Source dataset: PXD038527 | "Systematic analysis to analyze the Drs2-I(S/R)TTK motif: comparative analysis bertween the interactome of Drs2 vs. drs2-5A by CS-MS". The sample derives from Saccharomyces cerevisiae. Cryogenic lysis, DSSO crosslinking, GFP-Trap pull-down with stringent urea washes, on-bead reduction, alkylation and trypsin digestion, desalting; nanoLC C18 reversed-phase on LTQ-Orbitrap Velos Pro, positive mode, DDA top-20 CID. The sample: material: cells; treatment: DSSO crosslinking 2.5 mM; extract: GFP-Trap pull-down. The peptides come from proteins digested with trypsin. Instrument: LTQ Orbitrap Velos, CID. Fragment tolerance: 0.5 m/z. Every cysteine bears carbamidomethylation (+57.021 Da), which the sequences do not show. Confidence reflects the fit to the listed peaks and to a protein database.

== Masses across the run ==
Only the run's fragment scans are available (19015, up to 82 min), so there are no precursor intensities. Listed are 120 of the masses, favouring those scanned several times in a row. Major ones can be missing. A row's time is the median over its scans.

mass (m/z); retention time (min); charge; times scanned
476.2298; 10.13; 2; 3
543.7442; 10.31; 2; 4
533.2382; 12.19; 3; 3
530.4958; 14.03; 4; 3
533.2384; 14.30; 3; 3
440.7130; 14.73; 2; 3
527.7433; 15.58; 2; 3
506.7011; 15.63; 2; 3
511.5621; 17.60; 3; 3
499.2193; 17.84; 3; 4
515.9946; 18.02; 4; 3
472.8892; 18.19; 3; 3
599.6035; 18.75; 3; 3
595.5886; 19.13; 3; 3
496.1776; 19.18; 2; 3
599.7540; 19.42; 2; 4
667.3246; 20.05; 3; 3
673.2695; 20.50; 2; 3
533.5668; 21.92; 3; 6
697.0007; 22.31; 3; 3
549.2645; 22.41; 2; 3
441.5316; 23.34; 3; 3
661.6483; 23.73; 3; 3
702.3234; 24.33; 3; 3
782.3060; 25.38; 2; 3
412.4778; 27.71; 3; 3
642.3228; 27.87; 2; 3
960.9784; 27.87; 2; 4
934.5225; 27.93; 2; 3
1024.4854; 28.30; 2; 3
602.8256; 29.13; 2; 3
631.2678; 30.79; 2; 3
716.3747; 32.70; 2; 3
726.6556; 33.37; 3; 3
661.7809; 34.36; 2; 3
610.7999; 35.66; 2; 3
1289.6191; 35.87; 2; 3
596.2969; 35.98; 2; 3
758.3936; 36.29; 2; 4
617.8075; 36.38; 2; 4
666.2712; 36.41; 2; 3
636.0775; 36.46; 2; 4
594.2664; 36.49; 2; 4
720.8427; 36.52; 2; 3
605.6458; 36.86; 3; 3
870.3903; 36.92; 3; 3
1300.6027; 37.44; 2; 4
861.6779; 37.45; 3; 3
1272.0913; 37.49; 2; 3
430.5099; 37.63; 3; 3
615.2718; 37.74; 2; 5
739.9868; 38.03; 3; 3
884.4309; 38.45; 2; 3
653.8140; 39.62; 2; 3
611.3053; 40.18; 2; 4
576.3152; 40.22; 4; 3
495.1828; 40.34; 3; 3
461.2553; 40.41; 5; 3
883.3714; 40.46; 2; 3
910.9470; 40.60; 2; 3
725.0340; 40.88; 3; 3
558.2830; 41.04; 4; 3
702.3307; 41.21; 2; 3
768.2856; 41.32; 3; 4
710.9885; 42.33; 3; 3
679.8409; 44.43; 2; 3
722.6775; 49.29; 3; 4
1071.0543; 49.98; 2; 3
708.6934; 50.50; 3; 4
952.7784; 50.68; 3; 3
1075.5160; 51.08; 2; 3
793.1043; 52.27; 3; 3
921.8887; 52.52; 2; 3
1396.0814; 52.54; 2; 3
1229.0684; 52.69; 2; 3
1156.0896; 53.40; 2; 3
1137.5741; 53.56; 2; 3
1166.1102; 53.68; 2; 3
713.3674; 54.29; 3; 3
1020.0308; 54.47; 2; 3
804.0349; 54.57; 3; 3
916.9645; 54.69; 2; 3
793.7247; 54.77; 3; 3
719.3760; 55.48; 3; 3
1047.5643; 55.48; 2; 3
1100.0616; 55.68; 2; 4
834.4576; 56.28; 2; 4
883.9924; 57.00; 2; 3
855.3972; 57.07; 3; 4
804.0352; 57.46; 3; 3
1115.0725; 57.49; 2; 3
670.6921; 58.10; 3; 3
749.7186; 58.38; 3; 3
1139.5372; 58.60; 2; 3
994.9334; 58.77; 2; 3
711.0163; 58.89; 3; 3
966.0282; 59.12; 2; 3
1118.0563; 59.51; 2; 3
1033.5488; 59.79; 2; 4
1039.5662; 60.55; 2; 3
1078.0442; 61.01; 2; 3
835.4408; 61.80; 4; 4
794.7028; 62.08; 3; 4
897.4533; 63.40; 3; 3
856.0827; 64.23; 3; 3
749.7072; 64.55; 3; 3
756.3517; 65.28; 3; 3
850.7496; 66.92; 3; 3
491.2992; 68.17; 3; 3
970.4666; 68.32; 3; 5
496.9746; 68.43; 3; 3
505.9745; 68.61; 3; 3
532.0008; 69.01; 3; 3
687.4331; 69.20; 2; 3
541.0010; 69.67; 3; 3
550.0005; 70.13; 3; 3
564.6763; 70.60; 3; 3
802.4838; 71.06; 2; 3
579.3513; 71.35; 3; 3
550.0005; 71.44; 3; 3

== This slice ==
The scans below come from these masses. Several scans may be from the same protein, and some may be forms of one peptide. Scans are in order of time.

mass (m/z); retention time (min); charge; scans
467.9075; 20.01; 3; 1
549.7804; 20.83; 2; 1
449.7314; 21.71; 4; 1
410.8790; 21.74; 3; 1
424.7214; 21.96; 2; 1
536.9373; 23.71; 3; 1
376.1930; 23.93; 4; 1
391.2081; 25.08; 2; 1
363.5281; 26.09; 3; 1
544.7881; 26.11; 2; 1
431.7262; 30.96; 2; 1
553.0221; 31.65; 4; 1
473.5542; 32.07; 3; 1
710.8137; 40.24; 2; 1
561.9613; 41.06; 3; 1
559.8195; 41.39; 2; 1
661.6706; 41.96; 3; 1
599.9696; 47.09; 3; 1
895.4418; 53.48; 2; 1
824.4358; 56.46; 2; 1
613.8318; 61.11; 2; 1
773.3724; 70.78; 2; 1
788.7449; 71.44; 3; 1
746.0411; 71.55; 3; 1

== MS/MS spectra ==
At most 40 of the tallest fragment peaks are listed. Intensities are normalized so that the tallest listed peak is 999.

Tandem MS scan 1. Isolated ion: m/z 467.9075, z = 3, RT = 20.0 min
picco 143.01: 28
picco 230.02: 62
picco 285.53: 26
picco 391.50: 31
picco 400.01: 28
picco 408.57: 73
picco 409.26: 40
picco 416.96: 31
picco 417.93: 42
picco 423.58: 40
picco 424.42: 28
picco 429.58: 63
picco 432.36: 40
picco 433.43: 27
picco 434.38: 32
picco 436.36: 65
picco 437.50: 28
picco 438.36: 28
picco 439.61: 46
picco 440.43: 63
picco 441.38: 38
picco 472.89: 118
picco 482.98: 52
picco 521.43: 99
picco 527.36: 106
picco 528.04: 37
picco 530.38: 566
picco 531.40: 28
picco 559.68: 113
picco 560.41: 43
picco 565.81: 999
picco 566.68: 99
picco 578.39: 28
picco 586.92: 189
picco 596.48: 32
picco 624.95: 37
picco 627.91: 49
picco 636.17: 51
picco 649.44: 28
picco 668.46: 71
Peptide: DNIN(+0.98)KVAERGER, medium, 75%
Peaks accounted for: 530.38 = y9(2+), 586.92 = y10(2+), 472.89 = y8(2+), 521.43 = b9(2+) or y9-H2O(2+), 230.02 = b2

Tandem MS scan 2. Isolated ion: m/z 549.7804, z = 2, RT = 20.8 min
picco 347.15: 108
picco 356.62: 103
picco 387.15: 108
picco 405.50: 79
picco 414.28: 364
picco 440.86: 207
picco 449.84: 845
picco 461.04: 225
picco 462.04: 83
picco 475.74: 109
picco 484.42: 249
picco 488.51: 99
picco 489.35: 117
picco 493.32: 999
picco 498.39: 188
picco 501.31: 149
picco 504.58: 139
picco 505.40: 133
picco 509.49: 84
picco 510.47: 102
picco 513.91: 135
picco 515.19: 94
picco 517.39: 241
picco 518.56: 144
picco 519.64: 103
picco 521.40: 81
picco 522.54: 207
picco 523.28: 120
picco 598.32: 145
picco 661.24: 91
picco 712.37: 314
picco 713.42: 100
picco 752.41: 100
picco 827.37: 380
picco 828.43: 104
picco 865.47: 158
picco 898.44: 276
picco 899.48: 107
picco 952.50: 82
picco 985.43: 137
Peptide: ISAN(+0.98)NHNISK, fairly high, 90%; or ISANN(+0.98)HNISK, very low, 5%
These differ only in where the modification sits.
Peaks accounted for, taking the likeliest candidate: 493.32 = y9(2+), 449.84 = y8(2+), 827.37 = y7, 414.28 = y7(2+), 712.37 = y6, 898.44 = y8, 865.47 = b8, 501.31 = b5, 598.32 = y5, 985.43 = y9, 387.15 = b4, 347.15 = y3, 899.48 = y8 13C, 828.43 = y7 13C, 752.41 = b7, 713.42 = y6 13C, 952.50 = b9

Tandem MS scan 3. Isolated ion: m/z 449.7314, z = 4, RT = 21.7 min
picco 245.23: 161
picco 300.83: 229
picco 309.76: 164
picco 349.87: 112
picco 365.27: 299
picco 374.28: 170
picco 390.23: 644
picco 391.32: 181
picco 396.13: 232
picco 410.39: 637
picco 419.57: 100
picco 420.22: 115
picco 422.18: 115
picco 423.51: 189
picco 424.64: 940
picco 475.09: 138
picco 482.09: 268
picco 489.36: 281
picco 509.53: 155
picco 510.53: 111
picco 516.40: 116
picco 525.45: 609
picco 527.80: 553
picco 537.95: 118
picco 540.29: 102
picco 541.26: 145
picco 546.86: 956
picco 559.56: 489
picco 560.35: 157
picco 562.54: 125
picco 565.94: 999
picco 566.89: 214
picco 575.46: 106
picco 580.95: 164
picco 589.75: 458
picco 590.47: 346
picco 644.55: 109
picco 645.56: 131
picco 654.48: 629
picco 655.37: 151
Peptide: TGGHRPQISDEEVSKR, low, 50%; or TGGHRPQLSDEEVSKR, low, 50%
Mass alone cannot separate the I and L versions.
Peaks accounted for, taking the likeliest candidate: 565.94 = y15(3+), 546.86 = y14(3+), 424.64 = b8(2+), 390.23 = y3, 654.48 = b12(2+), 525.45 = b10(2+), 527.80 = y13(3+), 589.75 = b11(2+), 489.36 = y4, 391.32 = y3 13C, 644.55 = y11(2+)

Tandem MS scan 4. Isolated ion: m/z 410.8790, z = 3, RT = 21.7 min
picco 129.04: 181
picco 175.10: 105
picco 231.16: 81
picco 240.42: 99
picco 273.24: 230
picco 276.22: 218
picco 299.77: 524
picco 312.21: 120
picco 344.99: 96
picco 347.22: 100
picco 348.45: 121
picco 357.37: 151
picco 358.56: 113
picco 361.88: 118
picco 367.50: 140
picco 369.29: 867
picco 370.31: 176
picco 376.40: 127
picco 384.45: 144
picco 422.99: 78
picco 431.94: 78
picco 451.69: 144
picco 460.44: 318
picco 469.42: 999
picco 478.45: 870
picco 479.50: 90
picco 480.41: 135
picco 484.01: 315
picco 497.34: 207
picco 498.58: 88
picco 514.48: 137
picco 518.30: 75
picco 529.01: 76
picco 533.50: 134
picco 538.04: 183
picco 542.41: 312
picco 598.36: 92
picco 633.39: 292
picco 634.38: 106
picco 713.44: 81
Peptide: FKEIDTQGHR, high, 99%
Peaks accounted for: 469.42 = y8-H2O(2+), 478.45 = y8(2+), 369.29 = y3, 299.77 = y5(2+), 460.44 = b8(2+), 542.41 = y9(2+), 633.39 = b5, 276.22 = b2, 497.34 = y4, 370.31 = y3 13C, 357.37 = y6(2+), 533.50 = y9-H2O(2+), 312.21 = y2, 634.38 = b5 13C, 175.10 = y1, 598.36 = y5, 713.44 = y6, 431.94 = b7(2+), 422.99 = b7-H2O(2+), 529.01 = b9(2+), 518.30 = b4

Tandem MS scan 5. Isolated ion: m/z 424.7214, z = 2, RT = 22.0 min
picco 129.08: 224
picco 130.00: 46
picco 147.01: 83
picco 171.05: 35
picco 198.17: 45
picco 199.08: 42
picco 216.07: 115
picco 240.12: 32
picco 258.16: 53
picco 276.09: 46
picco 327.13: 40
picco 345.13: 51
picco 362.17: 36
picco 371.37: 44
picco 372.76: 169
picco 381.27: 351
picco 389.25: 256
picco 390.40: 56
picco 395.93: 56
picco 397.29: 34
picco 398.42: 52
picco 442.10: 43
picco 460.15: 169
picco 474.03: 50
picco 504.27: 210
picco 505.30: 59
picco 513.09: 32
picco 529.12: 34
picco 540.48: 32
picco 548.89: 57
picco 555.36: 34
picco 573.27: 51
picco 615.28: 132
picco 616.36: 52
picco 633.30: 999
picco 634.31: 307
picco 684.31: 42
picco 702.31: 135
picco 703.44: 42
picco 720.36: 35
Peptide: SKEDELK, medium, 80%; or SKEDLEK, very low, 20%
These differ by one swap of neighbours.
Peaks accounted for, taking the likeliest candidate: 633.30 = y5, 381.27 = y6(2+), 634.31 = y5 13C, 389.25 = y3, 129.08 = y1-H2O, 504.27 = y4, 460.15 = b4, 702.31 = b6, 615.28 = y5-H2O, 216.07 = b2, 147.01 = y1, 505.30 = y4 13C, 390.40 = y3 13C, 616.36 = y5-H2O 13C, 345.13 = b3, 198.17 = b2-H2O, 442.10 = b4-H2O, 684.31 = b6-H2O, 703.44 = b6 13C, 327.13 = b3-H2O

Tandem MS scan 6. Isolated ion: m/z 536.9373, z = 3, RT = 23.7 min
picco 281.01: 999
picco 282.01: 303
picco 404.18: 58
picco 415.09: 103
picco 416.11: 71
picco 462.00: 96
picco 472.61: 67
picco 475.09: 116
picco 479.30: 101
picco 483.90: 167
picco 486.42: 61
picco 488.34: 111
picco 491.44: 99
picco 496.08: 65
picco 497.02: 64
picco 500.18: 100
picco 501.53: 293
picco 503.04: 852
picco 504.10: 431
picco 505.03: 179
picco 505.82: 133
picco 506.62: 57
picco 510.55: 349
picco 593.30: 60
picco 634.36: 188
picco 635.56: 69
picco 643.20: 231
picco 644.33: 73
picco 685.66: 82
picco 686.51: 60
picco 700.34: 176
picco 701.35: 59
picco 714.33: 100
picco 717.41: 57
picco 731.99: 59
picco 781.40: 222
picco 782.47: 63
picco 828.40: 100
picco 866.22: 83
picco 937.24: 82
Peptide: RENNEGKFTASVEK, fairly high, 90%
Peaks accounted for: 643.20 = b5, 781.40 = y7, 634.36 = y6, 700.34 = b6, 483.90 = y9(2+), 488.34 = b8(2+), 415.09 = b7(2+), 828.40 = b7, 644.33 = b5 13C, 782.47 = y7 13C, 731.99 = b13(2+), 701.35 = b6 13C, 404.18 = y11(3+)

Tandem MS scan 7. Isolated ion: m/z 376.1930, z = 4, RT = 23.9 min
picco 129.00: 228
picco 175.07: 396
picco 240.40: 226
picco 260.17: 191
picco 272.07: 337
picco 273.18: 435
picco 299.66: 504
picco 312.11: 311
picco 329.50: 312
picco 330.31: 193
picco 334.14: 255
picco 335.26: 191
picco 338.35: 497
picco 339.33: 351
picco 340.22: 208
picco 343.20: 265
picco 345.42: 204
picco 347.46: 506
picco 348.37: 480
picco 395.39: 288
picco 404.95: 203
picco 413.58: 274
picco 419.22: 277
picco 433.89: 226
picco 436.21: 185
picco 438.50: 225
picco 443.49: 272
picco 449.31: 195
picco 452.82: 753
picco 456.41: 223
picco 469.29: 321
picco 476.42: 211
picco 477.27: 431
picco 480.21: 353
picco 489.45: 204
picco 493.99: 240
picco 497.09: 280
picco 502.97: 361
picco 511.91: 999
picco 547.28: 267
Compared with scan 4, this peptide measures about 271.13 Da heavier. The peaks in common include that scan's y1, y2 and y4. Moved by the same mass: that scan's b2 to 547.28 (b4 here).
Peptide: DRFKEIDTQGHR, high, 99%
Peaks accounted for: 452.82 = b7(2+), 175.07 = y1, 272.07 = b2, 312.11 = y2, 395.39 = b6(2+), 497.09 = y4, 419.22 = b3, 413.58 = y7(2+), 547.28 = b4

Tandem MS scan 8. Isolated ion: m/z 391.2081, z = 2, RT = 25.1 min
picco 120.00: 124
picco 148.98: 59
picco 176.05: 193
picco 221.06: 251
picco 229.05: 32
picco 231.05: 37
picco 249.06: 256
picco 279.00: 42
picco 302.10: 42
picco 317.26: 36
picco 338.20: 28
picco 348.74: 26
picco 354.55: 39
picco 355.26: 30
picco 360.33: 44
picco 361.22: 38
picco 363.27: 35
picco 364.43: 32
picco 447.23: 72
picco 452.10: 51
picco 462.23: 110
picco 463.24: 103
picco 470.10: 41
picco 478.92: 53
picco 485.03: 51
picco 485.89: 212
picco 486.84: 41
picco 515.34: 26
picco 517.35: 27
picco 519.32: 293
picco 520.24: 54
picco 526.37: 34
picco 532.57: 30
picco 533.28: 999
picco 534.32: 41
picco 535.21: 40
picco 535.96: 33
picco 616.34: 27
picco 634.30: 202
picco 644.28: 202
Peptide: FTASVEK, fairly high, 95%
Peaks accounted for: 533.28 = y5, 249.06 = b2, 221.06 = a2, 634.30 = y6, 462.23 = y4, 302.10 = b3-H2O, 534.32 = y5 13C, 231.05 = b2-H2O, 616.34 = y6-H2O, 515.34 = y5-H2O

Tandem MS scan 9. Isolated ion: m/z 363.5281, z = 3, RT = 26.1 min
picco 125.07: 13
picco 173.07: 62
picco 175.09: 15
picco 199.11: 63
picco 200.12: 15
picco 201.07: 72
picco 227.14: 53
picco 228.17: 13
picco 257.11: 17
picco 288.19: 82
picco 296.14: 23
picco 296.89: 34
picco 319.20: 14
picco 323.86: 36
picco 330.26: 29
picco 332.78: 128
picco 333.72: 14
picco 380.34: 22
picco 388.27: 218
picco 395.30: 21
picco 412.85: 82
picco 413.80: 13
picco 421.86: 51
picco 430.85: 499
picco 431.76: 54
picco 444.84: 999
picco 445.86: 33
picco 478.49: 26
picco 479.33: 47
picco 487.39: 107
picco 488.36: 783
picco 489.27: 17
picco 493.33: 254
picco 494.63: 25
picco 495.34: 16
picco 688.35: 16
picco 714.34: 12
Peptide: LDTDKNGGLR, high, 99%
Peaks accounted for: 488.36 = y9(2+), 430.85 = y8(2+), 288.19 = y2, 201.07 = a2, 173.07 = y3(2+), 421.86 = y8-H2O(2+), 479.33 = y9-H2O(2+), 330.26 = b3, 380.34 = y7(2+)

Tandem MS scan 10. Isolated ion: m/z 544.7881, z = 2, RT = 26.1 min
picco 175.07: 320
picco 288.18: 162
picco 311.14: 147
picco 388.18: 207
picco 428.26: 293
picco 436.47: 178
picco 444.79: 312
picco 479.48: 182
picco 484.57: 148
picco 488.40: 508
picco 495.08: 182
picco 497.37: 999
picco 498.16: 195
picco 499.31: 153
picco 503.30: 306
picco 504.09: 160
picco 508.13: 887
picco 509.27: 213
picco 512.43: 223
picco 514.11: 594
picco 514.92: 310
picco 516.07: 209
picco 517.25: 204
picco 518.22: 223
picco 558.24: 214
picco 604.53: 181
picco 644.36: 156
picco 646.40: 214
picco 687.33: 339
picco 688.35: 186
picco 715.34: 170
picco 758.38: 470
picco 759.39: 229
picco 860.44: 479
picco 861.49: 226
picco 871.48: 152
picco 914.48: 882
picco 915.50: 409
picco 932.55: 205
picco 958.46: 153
Peptide: LDTDKNGGLR, high, 99%
Peaks accounted for: 914.48 = b9, 488.40 = y9(2+), 860.44 = y8, 915.50 = b9 13C, 687.33 = b6, 175.07 = y1, 759.39 = y7, 861.49 = y8 13C, 688.35 = b6 13C, 288.18 = y2, 644.36 = y6, 958.46 = y9-NH3

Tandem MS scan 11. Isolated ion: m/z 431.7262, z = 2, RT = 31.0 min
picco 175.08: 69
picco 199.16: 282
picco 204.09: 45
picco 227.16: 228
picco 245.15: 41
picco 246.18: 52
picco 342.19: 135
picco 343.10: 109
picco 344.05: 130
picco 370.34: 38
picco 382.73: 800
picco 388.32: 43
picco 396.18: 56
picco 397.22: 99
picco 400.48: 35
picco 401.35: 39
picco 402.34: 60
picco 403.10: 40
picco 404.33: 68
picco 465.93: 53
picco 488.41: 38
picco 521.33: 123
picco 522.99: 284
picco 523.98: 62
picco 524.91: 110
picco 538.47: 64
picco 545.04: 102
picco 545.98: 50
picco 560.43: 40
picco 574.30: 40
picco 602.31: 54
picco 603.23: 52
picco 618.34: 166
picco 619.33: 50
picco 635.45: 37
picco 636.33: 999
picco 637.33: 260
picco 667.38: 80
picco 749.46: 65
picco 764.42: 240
Peptide: LLDTMNR, high, 99%
Peaks accounted for: 636.33 = y5, 199.16 = a2, 637.33 = y5 13C, 227.16 = b2, 618.34 = y5-H2O, 342.19 = b3, 521.33 = y4, 175.08 = y1, 749.46 = y6, 574.30 = b5

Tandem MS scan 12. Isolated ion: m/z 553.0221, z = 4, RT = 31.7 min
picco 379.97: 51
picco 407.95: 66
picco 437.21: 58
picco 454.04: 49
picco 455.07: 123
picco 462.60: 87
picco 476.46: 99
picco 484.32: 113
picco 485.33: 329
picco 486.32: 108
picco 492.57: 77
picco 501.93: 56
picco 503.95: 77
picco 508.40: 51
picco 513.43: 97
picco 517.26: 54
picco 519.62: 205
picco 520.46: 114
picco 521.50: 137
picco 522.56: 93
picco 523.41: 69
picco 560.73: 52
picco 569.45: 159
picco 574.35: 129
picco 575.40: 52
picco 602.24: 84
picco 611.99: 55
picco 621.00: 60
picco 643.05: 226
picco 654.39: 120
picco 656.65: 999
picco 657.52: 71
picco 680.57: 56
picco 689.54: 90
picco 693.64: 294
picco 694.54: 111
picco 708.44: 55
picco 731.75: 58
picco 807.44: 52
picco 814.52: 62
Peptide: QNPNRDVTFVSHCGIAHTR, high, 99%
Peaks accounted for: 656.65 = y17(3+), 693.64 = y12(2+), 643.05 = y11(2+), 519.62 = y9(2+) or b13(3+), 569.45 = y10(2+), 654.39 = y6, 484.32 = y4, 476.46 = y8(2+), 689.54 = b12-H2O(2+), 814.52 = y7, 437.21 = b4-NH3

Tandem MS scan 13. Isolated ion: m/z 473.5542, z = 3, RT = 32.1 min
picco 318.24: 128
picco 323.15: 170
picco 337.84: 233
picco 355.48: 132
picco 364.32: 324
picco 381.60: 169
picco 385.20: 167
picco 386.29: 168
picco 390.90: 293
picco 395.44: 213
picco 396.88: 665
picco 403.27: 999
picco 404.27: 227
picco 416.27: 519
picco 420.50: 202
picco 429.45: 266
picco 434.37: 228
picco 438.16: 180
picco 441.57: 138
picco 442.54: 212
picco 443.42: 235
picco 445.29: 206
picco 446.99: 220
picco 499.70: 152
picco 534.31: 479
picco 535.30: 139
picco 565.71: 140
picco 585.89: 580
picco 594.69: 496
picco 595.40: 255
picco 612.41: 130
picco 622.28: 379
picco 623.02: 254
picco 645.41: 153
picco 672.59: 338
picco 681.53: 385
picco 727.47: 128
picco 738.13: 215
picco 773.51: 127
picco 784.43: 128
Peptide: LVHDFN(+0.98)GTMNNR, high, 98%
Peaks accounted for: 403.27 = y3, 534.31 = y4, 364.32 = b6(2+), 623.02 = b11(2+), 443.42 = b8(2+), 434.37 = b8-H2O(2+), 385.20 = y3-H2O, 565.71 = b10(2+), 612.41 = b5, 784.43 = b7, 727.47 = b6

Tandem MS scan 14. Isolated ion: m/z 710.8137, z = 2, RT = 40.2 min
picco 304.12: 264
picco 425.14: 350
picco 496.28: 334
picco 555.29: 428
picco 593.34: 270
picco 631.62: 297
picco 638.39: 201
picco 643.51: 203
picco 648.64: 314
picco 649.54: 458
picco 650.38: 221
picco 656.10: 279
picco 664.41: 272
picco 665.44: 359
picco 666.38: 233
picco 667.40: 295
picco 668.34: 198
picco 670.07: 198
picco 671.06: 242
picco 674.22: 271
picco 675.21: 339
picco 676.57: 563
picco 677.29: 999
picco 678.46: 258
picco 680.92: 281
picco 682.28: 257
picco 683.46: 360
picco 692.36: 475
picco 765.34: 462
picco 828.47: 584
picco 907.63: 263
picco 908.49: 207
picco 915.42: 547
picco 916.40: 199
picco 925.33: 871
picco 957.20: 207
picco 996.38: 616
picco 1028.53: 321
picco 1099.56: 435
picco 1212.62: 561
Peptide: (-17.03)-QSILACCQESNK, fairly high, 90%
Peaks accounted for: 925.33 = y7, 996.38 = y8, 765.34 = y6, 555.29 = y9(2+), 425.14 = b4, 496.28 = b5

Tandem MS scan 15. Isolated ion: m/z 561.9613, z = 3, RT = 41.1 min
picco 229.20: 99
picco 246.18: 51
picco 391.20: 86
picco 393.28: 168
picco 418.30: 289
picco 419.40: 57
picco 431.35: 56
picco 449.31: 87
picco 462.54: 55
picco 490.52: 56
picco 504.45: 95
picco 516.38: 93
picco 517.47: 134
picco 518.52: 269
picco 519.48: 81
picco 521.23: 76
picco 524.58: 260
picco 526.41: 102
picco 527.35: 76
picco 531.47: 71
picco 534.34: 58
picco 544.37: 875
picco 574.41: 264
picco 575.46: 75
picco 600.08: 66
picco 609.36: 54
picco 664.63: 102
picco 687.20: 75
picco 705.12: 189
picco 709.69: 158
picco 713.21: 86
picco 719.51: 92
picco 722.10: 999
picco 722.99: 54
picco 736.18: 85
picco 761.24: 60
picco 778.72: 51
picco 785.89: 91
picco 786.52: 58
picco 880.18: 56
Peptide: IKDEFQGFSTDKIR, high, 99%
Peaks accounted for: 722.10 = y12(2+), 524.58 = y13(3+), 664.63 = y11(2+), 526.41 = y9(2+), 719.51 = y6, 785.89 = y13(2+), 531.47 = y4, 600.08 = y10(2+), 761.24 = b6, 462.54 = y8(2+)

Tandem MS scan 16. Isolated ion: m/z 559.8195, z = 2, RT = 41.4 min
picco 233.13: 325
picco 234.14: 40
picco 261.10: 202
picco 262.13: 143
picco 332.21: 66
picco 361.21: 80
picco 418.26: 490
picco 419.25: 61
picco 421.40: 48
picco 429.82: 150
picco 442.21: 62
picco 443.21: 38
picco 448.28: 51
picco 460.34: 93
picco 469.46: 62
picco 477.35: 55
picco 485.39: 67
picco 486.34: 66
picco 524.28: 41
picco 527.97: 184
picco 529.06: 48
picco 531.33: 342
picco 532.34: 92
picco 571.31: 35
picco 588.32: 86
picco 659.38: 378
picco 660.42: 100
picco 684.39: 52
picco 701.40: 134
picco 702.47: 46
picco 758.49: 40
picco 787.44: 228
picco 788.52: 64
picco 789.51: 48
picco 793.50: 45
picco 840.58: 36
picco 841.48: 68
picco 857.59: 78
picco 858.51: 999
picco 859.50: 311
Peptide: FIAQGQIVSR, low, 50%; or FAIQGQIVSR, very low, 25%
These differ by one swap of neighbours.
Peaks accounted for, taking the likeliest candidate: 858.51 = y8, 659.38 = y6, 233.13 = a2, 859.50 = y8 13C, 787.44 = y7, 261.10 = b2, 429.82 = y8(2+), 262.13 = y2, 660.42 = y6 13C, 460.34 = b4, 361.21 = y3, 857.59 = b8, 841.48 = y8-NH3, 332.21 = b3, 788.52 = y7 13C, 442.21 = b4-H2O, 758.49 = b7

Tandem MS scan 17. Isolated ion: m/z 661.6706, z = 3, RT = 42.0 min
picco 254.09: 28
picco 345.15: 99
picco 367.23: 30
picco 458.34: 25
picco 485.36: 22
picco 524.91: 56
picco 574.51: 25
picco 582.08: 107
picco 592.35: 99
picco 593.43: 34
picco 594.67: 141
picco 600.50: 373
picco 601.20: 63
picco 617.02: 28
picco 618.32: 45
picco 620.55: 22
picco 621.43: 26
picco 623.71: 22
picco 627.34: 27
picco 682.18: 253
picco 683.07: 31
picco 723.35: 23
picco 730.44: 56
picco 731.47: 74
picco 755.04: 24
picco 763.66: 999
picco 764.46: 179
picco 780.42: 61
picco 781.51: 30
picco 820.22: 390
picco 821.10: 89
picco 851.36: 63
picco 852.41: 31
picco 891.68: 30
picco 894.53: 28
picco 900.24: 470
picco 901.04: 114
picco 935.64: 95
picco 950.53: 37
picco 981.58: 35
Peptide: LACIYSLNNQTSSDKIR, fairly high, 90%
Peaks accounted for: 763.66 = y13(2+), 900.24 = y15(2+), 820.22 = y14(2+), 600.50 = y15(3+), 682.18 = y12(2+), 594.67 = y15-H2O(3+) or y15-NH3(3+), 582.08 = y10(2+), 345.15 = b3, 935.64 = y16(2+) or b8, 524.91 = y9(2+), 618.32 = y5, 621.43 = b5, 458.34 = b4

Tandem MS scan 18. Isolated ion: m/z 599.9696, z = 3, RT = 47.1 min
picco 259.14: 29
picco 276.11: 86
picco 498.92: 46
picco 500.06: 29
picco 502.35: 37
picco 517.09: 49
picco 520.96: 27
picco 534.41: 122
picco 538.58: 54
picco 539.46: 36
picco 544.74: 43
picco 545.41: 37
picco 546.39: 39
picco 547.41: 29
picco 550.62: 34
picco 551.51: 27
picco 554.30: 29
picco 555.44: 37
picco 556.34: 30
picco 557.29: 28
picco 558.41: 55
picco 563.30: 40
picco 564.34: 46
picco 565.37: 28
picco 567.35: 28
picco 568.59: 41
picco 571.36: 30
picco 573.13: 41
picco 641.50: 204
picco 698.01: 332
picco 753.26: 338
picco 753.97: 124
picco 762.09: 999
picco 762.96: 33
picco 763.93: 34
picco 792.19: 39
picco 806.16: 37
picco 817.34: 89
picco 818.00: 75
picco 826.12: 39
Peptide: FQQLVDFQCESLRK, fairly high, 90%
Peaks accounted for: 762.09 = y12(2+), 753.26 = y12-NH3(2+) or y12-H2O(2+), 698.01 = y11(2+), 641.50 = y10(2+), 534.41 = y8(2+), 276.11 = b2, 517.09 = b4, 792.19 = y6

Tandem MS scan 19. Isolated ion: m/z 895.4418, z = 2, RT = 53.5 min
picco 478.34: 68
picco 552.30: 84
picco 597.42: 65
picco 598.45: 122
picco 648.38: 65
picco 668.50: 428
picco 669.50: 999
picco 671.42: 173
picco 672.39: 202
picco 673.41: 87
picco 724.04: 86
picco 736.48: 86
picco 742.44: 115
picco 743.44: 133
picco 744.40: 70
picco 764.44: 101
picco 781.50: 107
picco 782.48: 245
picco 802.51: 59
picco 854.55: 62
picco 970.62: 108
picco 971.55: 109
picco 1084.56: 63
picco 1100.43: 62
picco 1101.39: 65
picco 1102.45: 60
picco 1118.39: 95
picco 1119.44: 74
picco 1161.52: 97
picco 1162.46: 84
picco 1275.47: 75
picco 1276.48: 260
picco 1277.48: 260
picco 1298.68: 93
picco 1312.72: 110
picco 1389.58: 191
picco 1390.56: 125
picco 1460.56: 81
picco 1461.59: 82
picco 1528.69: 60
Peptide: NNDIQDRDLIDSLMK, fairly high, 90%
Peaks accounted for: 672.39 = a6, 1312.72 = b11, 971.55 = b8, 781.50 = y13(2+), 724.04 = y12(2+), 478.34 = y4, 1084.56 = b9, 802.51 = y7-NH3

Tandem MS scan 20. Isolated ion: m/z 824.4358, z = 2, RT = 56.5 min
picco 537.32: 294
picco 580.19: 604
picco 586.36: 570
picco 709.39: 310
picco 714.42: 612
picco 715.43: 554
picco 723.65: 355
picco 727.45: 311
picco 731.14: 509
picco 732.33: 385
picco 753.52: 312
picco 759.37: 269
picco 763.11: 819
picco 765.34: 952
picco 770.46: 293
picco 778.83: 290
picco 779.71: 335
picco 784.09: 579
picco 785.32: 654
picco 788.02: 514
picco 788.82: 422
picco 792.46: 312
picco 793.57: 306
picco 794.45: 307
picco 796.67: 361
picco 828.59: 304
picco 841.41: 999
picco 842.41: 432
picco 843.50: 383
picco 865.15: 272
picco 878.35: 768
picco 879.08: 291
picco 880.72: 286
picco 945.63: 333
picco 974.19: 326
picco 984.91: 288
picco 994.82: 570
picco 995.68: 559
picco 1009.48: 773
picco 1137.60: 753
Peptide: ALINVQMLNNSGFAR, high, 99%
Peaks accounted for: 765.34 = y7, 1009.48 = y9, 878.35 = y8, 1137.60 = y10, 537.32 = y5, 770.46 = b7

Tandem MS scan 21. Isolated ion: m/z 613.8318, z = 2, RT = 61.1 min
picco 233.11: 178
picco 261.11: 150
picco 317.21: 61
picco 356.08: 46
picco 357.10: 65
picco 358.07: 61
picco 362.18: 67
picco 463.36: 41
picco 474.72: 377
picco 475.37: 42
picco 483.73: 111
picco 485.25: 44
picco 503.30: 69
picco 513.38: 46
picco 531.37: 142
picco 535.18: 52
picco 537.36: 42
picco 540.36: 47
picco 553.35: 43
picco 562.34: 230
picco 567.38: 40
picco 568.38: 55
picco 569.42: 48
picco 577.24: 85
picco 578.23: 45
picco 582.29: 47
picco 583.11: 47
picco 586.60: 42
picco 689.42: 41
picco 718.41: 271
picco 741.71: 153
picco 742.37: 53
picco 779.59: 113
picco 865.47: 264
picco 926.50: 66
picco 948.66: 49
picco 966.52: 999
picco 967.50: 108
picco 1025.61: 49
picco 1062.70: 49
Peptide: FLTFNTWGLK, high, 99%
Peaks accounted for: 966.52 = y8, 474.72 = y8-H2O(2+), 718.41 = y6, 865.47 = y7, 233.11 = a2, 261.11 = b2, 531.37 = y9-H2O(2+), 483.73 = y8(2+), 967.50 = b8, 503.30 = y4, 362.18 = b3, 317.21 = y3, 540.36 = y9(2+), 485.25 = y4-H2O

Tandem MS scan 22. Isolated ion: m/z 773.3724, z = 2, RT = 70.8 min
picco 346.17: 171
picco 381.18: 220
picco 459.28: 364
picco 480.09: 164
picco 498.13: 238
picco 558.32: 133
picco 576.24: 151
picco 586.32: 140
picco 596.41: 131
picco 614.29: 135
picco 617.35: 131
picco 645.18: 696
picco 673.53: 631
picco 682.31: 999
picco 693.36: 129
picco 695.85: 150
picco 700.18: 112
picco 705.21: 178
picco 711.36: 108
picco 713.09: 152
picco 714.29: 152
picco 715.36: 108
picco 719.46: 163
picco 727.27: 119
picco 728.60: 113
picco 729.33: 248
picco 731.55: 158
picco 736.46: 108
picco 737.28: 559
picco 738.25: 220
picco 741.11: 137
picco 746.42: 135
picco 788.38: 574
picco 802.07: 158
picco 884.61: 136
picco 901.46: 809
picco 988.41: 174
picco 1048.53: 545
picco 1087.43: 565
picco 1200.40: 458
Peptide: (-17.03)-QAPSMFLDDVLNGR, high, 99%
Peaks accounted for: 682.31 = y12(2+), 901.46 = y8, 645.18 = b6, 673.53 = y6 or y12-H2O(2+), 788.38 = y7, 1087.43 = b10, 1048.53 = y9, 459.28 = y4, 498.13 = b5, 988.41 = b9, 346.17 = y3, 480.09 = b5-H2O, 558.32 = y5, 617.35 = a6

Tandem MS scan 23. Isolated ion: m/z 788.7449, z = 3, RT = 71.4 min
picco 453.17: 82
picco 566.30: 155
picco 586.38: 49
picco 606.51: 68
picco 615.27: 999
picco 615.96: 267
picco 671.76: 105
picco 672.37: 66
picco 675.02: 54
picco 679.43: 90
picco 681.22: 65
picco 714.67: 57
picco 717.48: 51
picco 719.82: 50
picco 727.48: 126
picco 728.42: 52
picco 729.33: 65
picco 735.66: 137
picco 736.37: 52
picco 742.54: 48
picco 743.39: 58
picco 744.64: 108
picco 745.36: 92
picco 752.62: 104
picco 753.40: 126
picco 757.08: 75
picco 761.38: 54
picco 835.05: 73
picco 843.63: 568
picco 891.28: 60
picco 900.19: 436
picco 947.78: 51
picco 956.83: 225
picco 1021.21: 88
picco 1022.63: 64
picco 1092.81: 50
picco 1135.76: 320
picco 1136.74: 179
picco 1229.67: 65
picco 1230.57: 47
Peptide: (-17.03)-QLVEILSQQLPPEDVNFFHK, fairly high, 90%
Peaks accounted for: 615.27 = y10(2+), 843.63 = y14(2+), 900.19 = y15(2+), 1135.76 = b10, 956.83 = y16(2+), 1136.74 = b10 13C, 566.30 = b5, 735.66 = y12(2+), 671.76 = y11(2+), 679.43 = b6, 1021.21 = y17(2+), 453.17 = b4, 1229.67 = y10, 681.22 = y17(3+), 1022.63 = b9, 1230.57 = y10 13C

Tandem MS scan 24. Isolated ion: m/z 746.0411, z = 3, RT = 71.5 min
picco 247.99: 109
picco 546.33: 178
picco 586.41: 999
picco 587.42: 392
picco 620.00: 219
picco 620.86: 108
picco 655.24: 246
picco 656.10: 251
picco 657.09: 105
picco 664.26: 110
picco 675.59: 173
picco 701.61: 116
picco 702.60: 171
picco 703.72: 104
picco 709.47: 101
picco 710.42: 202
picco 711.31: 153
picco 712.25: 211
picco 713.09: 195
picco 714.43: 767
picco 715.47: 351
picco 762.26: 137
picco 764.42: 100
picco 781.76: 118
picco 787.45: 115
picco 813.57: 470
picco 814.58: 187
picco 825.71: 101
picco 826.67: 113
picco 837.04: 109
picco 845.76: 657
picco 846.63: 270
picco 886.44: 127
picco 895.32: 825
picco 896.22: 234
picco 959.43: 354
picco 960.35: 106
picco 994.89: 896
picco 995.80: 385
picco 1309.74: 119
Peptide: VLNDLSATSENPFSSSPNTKK, medium, 75%
Peaks accounted for: 712.25 = y13(2+), 675.59 = y19(3+), 762.26 = y14(2+), 781.76 = b15(2+), 825.71 = b16(2+)

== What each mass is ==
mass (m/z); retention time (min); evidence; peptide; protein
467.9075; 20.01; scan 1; DNIN(+0.98)KVAERGER (uncertain); SNC2 (or a close relative), if the peptide is right
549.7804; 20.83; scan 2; ISAN(+0.98)NHNISK (site uncertain); TSC13
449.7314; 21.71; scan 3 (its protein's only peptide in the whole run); TGGHRPQISDEEVSKR (I or L uncertain); YLR361C-A (rests on one peptide)
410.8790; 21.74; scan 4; FKEIDTQGHR; VPS45
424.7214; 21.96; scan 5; SKEDELK (uncertain); SPC110, if the peptide is right
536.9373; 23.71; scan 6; RENNEGKFTASVEK; VPS5
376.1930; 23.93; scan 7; DRFKEIDTQGHR; VPS45
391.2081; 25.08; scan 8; FTASVEK; VPS5
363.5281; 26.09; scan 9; LDTDKNGGLR; PMR1
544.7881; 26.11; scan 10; LDTDKNGGLR; PMR1
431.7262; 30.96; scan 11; LLDTMNR; ACC1
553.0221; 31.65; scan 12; QNPNRDVTFVSHCGIAHTR; GFA1
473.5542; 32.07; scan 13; LVHDFN(+0.98)GTMNNR; VPS45
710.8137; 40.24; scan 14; (-17.03)-QSILACCQESNK; LCB1
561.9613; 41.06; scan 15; IKDEFQGFSTDKIR; VPS5
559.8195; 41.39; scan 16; FIAQGQIVSR (only a guess); -
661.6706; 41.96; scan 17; LACIYSLNNQTSSDKIR; VPS45
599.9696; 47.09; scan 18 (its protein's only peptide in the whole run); FQQLVDFQCESLRK; VPS52 (rests on one peptide)
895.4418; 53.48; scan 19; NNDIQDRDLIDSLMK; ERG11
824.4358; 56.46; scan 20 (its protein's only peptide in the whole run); ALINVQMLNNSGFAR; SYO1 (rests on one peptide)
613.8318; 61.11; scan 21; FLTFNTWGLK; ISC1
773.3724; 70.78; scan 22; (-17.03)-QAPSMFLDDVLNGR; YNL058C (or a close relative)
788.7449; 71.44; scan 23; (-17.03)-QLVEILSQQLPPEDVNFFHK; VPS45
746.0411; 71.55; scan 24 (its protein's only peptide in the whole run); VLNDLSATSENPFSSSPNTKK (uncertain); MAM1, if the peptide is right (rests on one peptide)

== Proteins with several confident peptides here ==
- Scans 4, 7, 13, 17 and 23: 5 peptides of Vacuolar protein sorting-associated protein 45 (VPS45, P38932). These scans cover residues 400-436, 502-513 and 542-553 of its 577 residues.
- Scans 6, 8 and 15: 3 peptides of Vacuolar protein sorting-associated protein 5 (VPS5, Q92331). These scans cover residues 217-230 and 630-643 of its 675 residues.